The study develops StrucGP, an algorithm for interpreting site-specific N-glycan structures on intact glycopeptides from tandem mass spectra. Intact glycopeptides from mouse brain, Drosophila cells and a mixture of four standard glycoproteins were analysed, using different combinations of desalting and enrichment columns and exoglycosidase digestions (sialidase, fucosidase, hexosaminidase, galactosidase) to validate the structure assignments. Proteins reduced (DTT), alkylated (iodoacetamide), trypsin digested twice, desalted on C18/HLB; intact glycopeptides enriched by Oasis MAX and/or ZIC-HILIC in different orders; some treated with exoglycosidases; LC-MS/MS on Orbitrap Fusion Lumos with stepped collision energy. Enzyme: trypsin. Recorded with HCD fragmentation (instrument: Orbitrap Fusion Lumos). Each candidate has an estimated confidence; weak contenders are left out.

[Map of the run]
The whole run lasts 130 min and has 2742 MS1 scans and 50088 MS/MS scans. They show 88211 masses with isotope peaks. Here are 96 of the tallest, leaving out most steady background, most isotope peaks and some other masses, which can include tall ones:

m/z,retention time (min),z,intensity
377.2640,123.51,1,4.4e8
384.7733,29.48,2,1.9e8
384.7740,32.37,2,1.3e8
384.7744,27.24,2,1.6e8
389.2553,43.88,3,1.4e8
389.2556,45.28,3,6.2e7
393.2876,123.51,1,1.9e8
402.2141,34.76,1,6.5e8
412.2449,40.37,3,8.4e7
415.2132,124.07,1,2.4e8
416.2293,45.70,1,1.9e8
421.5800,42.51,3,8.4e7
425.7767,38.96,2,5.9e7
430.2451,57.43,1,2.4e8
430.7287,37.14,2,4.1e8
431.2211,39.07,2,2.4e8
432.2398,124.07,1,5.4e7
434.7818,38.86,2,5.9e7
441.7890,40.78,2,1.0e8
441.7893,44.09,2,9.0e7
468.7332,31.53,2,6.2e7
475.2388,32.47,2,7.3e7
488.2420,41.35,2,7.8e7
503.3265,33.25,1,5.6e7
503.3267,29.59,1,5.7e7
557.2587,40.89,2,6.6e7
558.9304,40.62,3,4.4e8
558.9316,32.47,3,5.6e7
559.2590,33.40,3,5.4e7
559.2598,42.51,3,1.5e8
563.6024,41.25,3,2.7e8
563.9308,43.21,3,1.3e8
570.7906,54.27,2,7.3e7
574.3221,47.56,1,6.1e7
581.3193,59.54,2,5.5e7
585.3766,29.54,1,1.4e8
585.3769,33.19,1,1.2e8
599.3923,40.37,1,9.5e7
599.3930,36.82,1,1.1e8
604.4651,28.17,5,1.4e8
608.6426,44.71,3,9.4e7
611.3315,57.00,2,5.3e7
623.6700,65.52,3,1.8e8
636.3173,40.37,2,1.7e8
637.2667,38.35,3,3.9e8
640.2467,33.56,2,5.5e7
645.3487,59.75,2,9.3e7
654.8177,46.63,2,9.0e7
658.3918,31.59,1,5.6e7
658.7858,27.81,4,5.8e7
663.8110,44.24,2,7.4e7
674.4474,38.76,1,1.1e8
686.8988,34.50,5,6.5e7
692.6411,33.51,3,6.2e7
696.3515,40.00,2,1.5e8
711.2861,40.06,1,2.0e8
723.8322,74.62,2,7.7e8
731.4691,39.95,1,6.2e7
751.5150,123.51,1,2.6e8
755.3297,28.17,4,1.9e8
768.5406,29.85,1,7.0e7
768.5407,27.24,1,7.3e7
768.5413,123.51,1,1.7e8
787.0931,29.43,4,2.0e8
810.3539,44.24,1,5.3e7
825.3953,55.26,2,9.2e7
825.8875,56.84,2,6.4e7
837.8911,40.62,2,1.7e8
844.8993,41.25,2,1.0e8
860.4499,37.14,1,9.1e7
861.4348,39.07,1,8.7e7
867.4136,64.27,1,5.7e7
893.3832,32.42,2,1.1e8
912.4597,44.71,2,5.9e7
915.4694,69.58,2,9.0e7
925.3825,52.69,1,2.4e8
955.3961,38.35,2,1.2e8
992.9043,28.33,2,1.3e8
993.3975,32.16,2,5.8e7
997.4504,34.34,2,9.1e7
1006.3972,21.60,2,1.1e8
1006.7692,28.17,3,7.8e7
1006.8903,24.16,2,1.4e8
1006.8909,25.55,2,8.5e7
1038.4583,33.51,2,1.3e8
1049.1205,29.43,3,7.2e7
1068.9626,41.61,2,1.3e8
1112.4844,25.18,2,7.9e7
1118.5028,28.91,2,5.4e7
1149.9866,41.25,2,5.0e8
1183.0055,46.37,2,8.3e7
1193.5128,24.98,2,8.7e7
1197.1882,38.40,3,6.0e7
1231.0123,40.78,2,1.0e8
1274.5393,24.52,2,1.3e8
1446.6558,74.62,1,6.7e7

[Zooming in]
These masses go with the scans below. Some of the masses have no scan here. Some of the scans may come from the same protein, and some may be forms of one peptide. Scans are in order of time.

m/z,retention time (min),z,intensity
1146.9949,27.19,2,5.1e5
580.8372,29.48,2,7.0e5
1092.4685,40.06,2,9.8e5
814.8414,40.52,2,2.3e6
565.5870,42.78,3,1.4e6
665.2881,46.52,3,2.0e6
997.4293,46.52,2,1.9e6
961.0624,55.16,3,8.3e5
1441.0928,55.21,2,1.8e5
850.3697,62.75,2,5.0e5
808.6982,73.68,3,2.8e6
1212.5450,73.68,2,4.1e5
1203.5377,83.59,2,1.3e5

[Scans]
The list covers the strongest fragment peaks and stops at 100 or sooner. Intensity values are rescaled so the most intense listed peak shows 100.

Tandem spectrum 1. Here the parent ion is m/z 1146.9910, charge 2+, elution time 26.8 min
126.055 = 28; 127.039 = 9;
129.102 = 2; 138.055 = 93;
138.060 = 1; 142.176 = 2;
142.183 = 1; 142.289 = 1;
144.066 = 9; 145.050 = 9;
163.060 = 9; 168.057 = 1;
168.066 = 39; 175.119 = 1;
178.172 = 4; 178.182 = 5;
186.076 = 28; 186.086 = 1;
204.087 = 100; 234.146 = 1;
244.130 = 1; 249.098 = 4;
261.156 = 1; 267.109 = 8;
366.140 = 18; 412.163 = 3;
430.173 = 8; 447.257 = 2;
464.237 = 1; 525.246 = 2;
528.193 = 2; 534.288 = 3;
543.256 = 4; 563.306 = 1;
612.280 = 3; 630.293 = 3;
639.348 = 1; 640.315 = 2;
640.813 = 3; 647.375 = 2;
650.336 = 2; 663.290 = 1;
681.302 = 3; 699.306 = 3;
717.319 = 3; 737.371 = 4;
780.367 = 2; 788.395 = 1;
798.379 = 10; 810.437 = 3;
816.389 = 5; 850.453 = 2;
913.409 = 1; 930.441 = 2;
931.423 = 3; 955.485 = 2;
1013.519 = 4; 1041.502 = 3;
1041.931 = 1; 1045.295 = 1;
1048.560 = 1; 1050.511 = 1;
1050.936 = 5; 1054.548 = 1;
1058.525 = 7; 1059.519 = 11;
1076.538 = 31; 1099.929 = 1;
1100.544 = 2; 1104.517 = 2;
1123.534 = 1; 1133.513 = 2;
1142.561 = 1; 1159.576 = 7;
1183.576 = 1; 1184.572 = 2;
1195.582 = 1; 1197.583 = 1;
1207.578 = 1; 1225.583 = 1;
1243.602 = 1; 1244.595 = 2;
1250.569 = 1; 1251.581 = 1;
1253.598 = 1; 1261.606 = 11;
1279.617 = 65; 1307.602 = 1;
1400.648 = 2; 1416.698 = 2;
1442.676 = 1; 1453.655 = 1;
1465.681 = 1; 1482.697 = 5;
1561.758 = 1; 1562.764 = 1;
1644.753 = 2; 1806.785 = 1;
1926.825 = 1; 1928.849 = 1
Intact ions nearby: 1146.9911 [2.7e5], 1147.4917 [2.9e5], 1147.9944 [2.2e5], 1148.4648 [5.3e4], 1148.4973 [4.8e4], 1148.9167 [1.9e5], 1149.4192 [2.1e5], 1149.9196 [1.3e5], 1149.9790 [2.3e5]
Peaks accounted for: 261.156: y2; 447.257: y4; 534.288: y5; 647.375: y6; 810.437: y7; 267.109: b2; 430.173: b3; 543.256: b4; 630.293: b5; 717.319: b6; 816.389: b7; 930.441: b8; 129.102: y1-H2O; 244.130: y2-NH3; 249.098: b2-H2O; 412.163: b3-H2O; 525.246: b4-H2O; 612.280: b5-H2O; 699.306: b6-H2O; 798.379: b7-H2O; 913.409: b8-NH3; 788.395: a7; 138.055: oxonium HexNAc fragment; 144.066: oxonium HexNAc fragment; 168.066: oxonium HexNAc-2H2O; 186.076: oxonium HexNAc-H2O; 204.087: oxonium HexNAc; 366.140: oxonium HexHexNAc; 528.193: oxonium Hex2HexNAc; 640.315: Y1^2; 1076.538: Y0; 1279.617: Y1; 1482.697: Y2; 1644.753: Y3; 1806.785: Y4; 640.813: Y1^2 13C
Match: EHYLSSVN[Glycan:HexNAc2Hex5]K
Conf.: 90%
Source protein: Plexin-A2 (Plxna2, P70207)

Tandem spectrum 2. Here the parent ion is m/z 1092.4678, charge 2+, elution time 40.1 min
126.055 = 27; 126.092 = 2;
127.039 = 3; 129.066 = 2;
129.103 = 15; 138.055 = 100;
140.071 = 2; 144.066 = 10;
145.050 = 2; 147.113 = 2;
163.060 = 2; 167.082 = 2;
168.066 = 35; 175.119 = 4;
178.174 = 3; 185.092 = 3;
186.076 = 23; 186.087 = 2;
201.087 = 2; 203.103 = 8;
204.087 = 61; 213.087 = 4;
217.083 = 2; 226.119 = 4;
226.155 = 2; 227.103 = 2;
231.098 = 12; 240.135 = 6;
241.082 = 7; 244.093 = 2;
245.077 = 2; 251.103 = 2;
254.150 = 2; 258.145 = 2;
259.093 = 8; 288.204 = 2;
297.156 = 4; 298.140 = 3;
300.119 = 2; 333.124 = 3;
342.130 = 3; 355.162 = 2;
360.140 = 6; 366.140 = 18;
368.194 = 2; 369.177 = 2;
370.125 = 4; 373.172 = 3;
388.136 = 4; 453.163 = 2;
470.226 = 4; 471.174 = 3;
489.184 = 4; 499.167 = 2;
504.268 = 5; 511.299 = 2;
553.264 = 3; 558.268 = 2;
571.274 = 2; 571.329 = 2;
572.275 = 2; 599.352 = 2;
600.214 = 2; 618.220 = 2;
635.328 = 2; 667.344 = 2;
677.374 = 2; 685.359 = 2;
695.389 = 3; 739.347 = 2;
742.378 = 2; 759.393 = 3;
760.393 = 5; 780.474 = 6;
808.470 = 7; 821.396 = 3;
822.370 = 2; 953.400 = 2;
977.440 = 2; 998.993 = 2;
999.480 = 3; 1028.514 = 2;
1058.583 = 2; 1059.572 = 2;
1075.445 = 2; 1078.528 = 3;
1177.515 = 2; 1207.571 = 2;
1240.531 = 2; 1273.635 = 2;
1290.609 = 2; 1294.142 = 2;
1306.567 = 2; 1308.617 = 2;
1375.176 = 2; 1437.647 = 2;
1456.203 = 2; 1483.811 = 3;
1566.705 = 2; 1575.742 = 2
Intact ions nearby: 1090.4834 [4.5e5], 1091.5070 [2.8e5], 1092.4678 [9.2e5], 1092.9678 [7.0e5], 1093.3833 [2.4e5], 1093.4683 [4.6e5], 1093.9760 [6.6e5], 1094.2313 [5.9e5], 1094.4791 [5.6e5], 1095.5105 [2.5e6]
Peaks accounted for: 175.119: y1; 288.204: y2; 129.066: b2; 244.093: b3
Match: AGN[Deamidated]EKEEGETADTVGC[Carbamidomethyl]C[Carbamidomethyl]SLR
Conf.: 30%
Source protein: DNA topoisomerase 1 (Top1, Q04750), if the peptide is right

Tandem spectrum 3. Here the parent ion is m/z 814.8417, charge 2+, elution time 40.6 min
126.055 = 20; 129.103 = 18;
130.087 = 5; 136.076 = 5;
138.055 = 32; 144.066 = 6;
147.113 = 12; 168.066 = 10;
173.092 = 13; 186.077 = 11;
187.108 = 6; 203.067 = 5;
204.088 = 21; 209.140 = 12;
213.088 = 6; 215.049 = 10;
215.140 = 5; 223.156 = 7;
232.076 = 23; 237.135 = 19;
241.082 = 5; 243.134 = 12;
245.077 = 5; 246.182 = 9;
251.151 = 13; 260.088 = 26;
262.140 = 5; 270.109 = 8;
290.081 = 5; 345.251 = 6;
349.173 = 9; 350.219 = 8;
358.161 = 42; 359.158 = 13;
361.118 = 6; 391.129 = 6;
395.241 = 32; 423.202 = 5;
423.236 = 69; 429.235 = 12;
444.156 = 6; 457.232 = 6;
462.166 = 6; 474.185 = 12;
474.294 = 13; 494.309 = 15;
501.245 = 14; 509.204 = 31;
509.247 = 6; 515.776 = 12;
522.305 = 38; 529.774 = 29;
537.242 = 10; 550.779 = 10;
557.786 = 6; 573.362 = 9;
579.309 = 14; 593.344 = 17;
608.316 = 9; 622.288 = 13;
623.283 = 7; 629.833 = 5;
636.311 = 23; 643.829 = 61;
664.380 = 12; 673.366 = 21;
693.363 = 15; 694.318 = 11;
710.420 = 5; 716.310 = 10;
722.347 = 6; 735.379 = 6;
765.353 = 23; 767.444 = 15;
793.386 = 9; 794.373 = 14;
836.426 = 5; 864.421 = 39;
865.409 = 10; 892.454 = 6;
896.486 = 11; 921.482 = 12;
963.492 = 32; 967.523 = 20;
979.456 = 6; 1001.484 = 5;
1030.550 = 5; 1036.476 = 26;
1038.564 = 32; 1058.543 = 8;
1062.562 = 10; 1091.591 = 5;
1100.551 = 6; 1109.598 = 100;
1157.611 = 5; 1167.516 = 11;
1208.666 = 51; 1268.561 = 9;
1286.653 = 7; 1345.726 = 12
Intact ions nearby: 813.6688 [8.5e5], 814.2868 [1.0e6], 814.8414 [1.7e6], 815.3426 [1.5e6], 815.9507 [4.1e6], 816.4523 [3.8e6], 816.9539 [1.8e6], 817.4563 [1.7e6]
Peaks accounted for: 147.113: y1; 262.140: y2; 349.173: y3; 509.204: y4; 622.288: y5; 794.373: y7; 865.409: y8; 979.456: y9; 1036.476: y10; 1167.516: y11; 1268.561: y12; 232.076: b2; 361.118: b3; 462.166: b4; 129.103: y1-H2O; 130.087: y1-NH3; 444.156: b4-H2O
Match: AC[Carbamidomethyl]ETMGNATAIC[Carbamidomethyl]SDK
Conf.: 90%
Source protein: Plasma membrane calcium-transporting ATPase 2 (Atp2b2, Q9R0K7) (or a close relative)

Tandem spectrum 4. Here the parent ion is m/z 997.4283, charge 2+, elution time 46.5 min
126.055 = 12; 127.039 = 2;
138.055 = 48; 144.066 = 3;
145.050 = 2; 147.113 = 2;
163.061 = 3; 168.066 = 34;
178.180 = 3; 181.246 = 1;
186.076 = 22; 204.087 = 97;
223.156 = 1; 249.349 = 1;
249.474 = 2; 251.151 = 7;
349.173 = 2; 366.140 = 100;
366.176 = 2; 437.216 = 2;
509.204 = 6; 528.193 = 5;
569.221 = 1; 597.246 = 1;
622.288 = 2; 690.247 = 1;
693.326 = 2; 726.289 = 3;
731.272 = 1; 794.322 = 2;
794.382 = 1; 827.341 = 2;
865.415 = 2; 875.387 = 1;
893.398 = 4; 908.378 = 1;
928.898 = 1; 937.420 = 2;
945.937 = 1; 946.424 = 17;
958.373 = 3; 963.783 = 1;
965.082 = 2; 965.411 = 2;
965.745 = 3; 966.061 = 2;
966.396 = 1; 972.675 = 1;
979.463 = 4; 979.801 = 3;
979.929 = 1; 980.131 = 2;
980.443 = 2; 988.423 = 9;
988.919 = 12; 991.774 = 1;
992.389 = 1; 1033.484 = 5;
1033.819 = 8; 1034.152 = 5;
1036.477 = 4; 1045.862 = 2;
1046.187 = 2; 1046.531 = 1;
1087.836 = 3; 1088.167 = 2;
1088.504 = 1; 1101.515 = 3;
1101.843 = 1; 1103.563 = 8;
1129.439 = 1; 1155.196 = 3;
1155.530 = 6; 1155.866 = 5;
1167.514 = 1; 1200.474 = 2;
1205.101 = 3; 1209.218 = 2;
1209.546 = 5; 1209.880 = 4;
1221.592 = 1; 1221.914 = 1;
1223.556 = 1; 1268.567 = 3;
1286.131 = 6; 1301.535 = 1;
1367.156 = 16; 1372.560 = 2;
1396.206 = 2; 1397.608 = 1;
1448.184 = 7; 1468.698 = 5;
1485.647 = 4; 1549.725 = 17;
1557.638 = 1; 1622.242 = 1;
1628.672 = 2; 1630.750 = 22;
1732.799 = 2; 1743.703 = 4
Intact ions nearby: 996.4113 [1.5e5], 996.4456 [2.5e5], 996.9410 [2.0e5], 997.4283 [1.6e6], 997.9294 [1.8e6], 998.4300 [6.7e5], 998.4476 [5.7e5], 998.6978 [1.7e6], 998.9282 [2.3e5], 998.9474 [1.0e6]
Compared with scan 3, this peptide measures about 365.17 Da heavier. The peaks in common include that scan's y3, y4, y5, y8, y9, y10, y11 and y12. Shifted by that mass: that scan's b2 to 597.246 (b5 here), b3 to 726.289 (b6 here), b4 to 827.341 (b7 here).
Peaks accounted for: 147.113: y1; 349.173: y3; 509.204: y4; 622.288: y5; 693.326: y6; 865.415: y8; 979.463: y9; 1036.477: y10; 1167.514: y11; 1268.567: y12; 1397.608: y13; 1557.638: y14; 1628.672: y15; 1743.703: y16; 928.898: y17^2; 251.151: b2; 366.176: b3; 437.216: b4; 597.246: b5; 726.289: b6; 827.341: b7; 958.373: b8; 1129.439: b10; 1200.474: b11; 1301.535: b12; 1372.560: b13; 1485.647: b14; 223.156: a2; 988.423: prec-H2O^2; 988.919: prec-NH3^2
Match: HLDAC[Carbamidomethyl]ETMGNATAIC[Carbamidomethyl]SDK
Conf.: 90%
Source protein: Plasma membrane calcium-transporting ATPase 2 (Atp2b2, Q9R0K7) (or a close relative)

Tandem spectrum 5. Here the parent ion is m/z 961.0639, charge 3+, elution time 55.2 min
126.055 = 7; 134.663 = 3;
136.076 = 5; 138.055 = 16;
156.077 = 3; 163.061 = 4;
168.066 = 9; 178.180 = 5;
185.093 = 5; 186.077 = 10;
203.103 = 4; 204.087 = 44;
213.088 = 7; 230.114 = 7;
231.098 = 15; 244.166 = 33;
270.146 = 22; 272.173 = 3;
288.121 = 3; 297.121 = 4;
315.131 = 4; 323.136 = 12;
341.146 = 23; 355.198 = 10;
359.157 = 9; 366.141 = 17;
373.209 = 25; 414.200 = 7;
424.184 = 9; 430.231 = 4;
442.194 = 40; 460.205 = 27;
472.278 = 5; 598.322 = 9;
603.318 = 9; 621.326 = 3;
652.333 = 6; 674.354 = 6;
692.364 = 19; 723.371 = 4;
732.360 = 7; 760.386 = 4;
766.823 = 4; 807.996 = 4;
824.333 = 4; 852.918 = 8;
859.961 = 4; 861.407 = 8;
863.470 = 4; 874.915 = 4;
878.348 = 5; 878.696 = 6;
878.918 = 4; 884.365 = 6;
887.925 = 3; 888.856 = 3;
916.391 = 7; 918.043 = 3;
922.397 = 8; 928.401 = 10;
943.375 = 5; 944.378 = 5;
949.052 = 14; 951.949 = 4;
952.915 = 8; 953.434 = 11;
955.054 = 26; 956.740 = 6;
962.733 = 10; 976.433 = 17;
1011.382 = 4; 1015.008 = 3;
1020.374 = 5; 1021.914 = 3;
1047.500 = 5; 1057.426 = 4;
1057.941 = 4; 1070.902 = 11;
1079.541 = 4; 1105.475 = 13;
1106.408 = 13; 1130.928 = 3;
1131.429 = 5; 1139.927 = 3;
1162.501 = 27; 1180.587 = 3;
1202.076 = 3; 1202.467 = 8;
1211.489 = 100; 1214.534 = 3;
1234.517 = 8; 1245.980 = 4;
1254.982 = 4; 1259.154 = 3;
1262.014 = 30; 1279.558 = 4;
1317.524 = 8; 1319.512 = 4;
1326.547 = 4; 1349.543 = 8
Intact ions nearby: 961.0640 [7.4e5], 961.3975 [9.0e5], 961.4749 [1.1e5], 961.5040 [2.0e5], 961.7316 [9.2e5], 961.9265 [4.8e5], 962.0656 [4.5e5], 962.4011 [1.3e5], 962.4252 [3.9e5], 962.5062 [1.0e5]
Peaks accounted for: 244.166: y2; 373.209: y3; 472.278: y4; 603.318: y5; 732.360: y6; 861.407: y7; 976.433: y8; 1105.475: y9; 1234.517: y10; 1349.543: y11; 1020.374: y16^2; 1070.902: y17^2; 1211.489: y20^2; 1262.014: y21^2; 884.365: y22^3; 918.043: y23^3; 231.098: b2; 359.157: b3; 460.205: b4; 766.823: b13^2; 824.333: b14^2; 888.856: b15^2; 1139.927: b19^2; 1254.982: b21^2; 1319.512: b22^2; 355.198: y3-H2O; 1011.382: y16-H2O^2; 1021.914: y17-H3PO4^2; 1057.426: y18-H3PO4^2; 1162.501: y20-H3PO4^2; 1317.524: y22-NH3^2; 213.088: b2-H2O; 341.146: b3-H2O; 442.194: b4-H2O; 652.333: b6-H2O; 723.371: b7-H2O; 944.378: b16-H2O^2; 1130.928: b19-H2O^2; 1131.429: b19-NH3^2; 1245.980: b21-H2O^2; 203.103: a2; 928.401: prec-H3PO4^3; 955.054: prec-H2O^3; 230.114: int(TQ)
Match: ETQTPLATHQS[Phospho]EEDEEDEEMVEPK
Conf.: 90%
Other possibilities: ETQTPLAT[Phospho]HQSEEDEEDEEMVEPK, probability 5%
The site of the modification is ambiguous.
Source protein: Cytoplasmic dynein 1 intermediate chain 1 (Dync1i1, Q3TYJ3)

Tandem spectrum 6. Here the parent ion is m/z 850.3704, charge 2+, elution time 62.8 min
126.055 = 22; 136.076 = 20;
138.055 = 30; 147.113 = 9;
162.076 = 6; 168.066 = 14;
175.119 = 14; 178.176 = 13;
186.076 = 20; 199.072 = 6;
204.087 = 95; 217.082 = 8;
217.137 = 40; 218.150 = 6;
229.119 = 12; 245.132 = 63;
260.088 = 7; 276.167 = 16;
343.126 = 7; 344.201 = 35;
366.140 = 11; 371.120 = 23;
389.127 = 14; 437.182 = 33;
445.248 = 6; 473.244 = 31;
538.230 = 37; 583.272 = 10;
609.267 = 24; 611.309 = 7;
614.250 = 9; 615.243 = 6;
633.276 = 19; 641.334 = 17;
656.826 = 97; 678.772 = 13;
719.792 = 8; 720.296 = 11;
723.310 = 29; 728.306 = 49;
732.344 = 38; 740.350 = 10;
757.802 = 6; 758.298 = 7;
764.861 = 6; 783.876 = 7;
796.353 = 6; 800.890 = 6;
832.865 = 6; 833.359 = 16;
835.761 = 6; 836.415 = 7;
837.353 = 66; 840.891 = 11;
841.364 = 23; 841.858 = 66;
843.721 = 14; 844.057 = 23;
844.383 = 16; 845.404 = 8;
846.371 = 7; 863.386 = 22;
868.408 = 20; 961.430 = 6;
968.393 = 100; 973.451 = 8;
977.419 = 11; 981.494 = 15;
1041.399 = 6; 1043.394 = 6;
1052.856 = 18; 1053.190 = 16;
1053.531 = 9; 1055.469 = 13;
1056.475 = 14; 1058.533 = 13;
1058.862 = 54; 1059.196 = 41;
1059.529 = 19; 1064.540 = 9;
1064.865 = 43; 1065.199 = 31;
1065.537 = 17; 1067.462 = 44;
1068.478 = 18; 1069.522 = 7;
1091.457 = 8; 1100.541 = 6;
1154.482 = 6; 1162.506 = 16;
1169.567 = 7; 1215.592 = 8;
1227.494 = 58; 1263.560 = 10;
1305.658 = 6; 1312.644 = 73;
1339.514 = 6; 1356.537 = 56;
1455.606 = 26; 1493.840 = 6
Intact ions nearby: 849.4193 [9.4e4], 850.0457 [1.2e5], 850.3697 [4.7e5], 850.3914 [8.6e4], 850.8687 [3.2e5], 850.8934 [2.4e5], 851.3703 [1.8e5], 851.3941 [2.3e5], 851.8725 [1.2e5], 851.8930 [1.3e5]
Peaks accounted for: none made
Match: unassigned

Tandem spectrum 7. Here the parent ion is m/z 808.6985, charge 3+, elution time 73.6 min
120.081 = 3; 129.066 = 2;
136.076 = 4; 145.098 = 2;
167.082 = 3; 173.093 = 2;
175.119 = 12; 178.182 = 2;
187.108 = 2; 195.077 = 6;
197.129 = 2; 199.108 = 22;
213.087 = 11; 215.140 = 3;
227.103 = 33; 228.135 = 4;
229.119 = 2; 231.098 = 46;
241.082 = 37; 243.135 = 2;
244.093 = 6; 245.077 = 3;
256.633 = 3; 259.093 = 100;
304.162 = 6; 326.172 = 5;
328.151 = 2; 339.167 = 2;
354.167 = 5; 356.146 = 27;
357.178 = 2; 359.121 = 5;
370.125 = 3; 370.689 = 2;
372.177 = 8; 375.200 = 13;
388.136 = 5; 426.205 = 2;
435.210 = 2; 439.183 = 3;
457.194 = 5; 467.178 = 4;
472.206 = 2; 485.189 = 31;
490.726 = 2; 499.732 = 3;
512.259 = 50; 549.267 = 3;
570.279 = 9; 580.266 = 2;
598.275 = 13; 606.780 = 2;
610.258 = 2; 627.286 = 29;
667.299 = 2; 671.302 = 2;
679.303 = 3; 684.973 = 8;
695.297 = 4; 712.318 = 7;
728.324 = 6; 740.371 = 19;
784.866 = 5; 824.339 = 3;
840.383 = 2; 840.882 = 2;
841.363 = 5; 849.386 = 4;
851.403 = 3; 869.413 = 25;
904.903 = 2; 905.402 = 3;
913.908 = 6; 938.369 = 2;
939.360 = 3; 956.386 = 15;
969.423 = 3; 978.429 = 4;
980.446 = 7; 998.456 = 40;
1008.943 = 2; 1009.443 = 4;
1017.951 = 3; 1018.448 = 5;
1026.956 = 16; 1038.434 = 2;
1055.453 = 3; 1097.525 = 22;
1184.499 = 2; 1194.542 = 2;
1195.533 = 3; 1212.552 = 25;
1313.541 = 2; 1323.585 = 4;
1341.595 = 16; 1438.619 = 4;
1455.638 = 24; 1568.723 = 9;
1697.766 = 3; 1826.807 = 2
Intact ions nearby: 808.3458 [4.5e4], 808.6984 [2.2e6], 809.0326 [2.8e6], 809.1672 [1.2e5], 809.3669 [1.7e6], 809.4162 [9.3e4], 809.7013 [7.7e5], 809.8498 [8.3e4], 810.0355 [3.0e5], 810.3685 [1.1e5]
Peaks accounted for: 175.119: y1; 304.162: y2; 375.200: y3; 512.259: y4; 256.633: y4^2; 627.286: y5; 740.371: y6; 370.689: y6^2; 869.413: y7; 435.210: y7^2; 998.456: y8; 499.732: y8^2; 1097.525: y9; 549.267: y9^2; 1212.552: y10; 606.780: y10^2; 1341.595: y11; 671.302: y11^2; 1455.638: y12; 728.324: y12^2; 1568.723: y13; 784.866: y13^2; 1697.766: y14; 849.386: y14^2; 1826.807: y15; 913.908: y15^2; 978.429: y16^2; 1026.956: y17^2; 684.973: y17^3; 259.093: b2; 372.177: b3; 598.275: b5; 610.258: y5-NH3; 851.403: y7-H2O; 426.205: y7-H2O^2; 980.446: y8-H2O; 490.726: y8-H2O^2; 1194.542: y10-H2O; 1195.533: y10-NH3; 1323.585: y11-H2O; 1438.619: y12-NH3; 840.383: y14-H2O^2; 904.903: y15-H2O^2; 905.402: y15-NH3^2; 1017.951: y17-H2O^2; 1018.448: y17-NH3^2; 241.082: b2-H2O; 354.167: b3-H2O; 580.266: b5-H2O; 231.098: a2; 570.279: a5; 199.108: int(PE-CO); 215.140: int(EI-CO); 227.103: int(PE); 228.135: int(LN); 229.119: int(VE); 243.135: int(EI); 244.093: int(NE); 245.077: int(ED); 339.167: int(ELN-H2O); 356.146: int(PEE); 357.178: int(ELN); 359.121: int(NED); 370.125: int(EEE-H2O); 388.136: int(EEE); 472.206: int(LNED); 485.189: int(PEEE); 712.318: int(PEEELN); 840.882: y14-H2O^2 13C
Match: EEIPEEELNEDVEEIDHAER
Conf.: 99%
Source protein: Plasma membrane calcium-transporting ATPase 2 (Atp2b2, Q9R0K7)

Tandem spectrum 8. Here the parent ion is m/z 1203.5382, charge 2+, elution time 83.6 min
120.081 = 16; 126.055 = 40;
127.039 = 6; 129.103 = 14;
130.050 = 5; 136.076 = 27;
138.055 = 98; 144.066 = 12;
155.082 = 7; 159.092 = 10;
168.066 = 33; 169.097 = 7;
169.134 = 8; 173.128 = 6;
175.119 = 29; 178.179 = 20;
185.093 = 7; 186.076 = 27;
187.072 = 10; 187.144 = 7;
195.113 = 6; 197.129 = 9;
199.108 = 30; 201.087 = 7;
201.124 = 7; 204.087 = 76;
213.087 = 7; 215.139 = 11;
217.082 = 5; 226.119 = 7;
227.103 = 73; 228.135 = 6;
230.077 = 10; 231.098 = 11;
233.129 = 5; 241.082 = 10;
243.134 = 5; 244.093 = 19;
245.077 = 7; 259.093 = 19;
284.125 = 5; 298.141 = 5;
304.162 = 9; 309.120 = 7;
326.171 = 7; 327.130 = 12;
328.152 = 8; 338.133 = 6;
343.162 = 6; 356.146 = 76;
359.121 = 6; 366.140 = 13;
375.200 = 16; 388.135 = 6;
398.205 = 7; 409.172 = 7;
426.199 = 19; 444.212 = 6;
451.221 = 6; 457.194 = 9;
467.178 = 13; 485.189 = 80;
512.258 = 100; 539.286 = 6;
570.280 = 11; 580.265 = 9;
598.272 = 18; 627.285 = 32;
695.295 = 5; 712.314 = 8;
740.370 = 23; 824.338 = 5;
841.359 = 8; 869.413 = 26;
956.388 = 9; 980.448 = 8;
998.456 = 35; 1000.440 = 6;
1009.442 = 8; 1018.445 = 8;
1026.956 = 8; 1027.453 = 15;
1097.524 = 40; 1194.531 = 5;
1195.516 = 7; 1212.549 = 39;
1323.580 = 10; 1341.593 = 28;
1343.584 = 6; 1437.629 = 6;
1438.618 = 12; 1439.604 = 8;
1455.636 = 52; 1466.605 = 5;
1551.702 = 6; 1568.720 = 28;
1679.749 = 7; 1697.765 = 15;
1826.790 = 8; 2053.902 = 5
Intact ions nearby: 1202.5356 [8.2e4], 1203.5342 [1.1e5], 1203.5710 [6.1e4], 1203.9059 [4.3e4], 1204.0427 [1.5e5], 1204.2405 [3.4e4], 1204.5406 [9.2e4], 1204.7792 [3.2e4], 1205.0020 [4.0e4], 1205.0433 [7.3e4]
Compared with scan 7, this peptide measures about 18.01 Da lighter. Shared peaks include that scan's y7, y8, y9, y10, y11, y12, y13 and y14.
Peaks accounted for: 175.119: y1; 304.162: y2; 375.200: y3; 512.258: y4; 627.285: y5; 740.370: y6; 869.413: y7; 998.456: y8; 1097.524: y9; 1212.549: y10; 1341.593: y11; 1455.636: y12; 1568.720: y13; 1697.765: y14; 259.093: b2; 598.272: b5; 980.448: y8-H2O; 1195.516: y10-NH3; 1323.580: y11-H2O; 1437.629: y12-H2O; 1438.618: y12-NH3; 1551.702: y13-NH3; 1679.749: y14-H2O; 1009.442: y17-NH3^2; 241.082: b2-H2O; 451.221: b4-H2O; 580.265: b5-H2O; 231.098: a2; 570.280: a5; 338.133: int(PEE[Dehydrated]); 359.121: int(NED); 467.178: int(PEE[Dehydrated]E)
Match: EEIPEE[Dehydrated]ELNEDVEEIDHAER
Conf.: 65%
Other possibilities: EEIPE[Dehydrated]EELNEDVEEIDHAER, probability 10%; EEIPEEE[Dehydrated]LNEDVEEIDHAER, probability 5%
The site of the modification is ambiguous.
Source protein: Plasma membrane calcium-transporting ATPase 2 (Atp2b2, Q9R0K7), if the peptide is right

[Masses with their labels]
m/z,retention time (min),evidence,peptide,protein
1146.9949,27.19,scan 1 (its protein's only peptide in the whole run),EHYLSSVN[Glycan:HexNAc2Hex5]K,Plxna2 (rests on one peptide)
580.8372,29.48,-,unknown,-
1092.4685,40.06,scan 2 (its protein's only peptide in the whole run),AGN[Deamidated]EKEEGETADTVGC[Carbamidomethyl]C[Carbamidomethyl]SLR (only a guess),"Top1, if the peptide is right (rests on one peptide)"
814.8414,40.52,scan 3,AC[Carbamidomethyl]ETMGNATAIC[Carbamidomethyl]SDK,Atp2b2 (or a close relative)
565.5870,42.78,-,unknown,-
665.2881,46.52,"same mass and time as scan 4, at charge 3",HLDAC[Carbamidomethyl]ETMGNATAIC[Carbamidomethyl]SDK,Atp2b2 (or a close relative)
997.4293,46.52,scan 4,HLDAC[Carbamidomethyl]ETMGNATAIC[Carbamidomethyl]SDK,Atp2b2 (or a close relative)
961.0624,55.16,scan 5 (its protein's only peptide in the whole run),ETQTPLATHQS[Phospho]EEDEEDEEMVEPK (site uncertain),Dync1i1 (rests on one peptide)
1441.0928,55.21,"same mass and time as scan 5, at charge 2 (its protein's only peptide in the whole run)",ETQTPLATHQS[Phospho]EEDEEDEEMVEPK (site uncertain),Dync1i1 (rests on one peptide)
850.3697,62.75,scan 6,unknown,-
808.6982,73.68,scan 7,EEIPEEELNEDVEEIDHAER,Atp2b2
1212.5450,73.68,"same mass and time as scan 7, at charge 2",EEIPEEELNEDVEEIDHAER,Atp2b2
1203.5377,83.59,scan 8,EEIPEE[Dehydrated]ELNEDVEEIDHAER (uncertain),"Atp2b2, if the peptide is right"

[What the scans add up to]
- Scans 3, 4 and 7: 3 peptides of Plasma membrane calcium-transporting ATPase 2 (Atp2b2, Q9R0K7). These scans cover residues 438-455 and 1057-1076 of its 1198 residues. 2 of the peptides could also come from a close relative. Scan 8 may belong here too.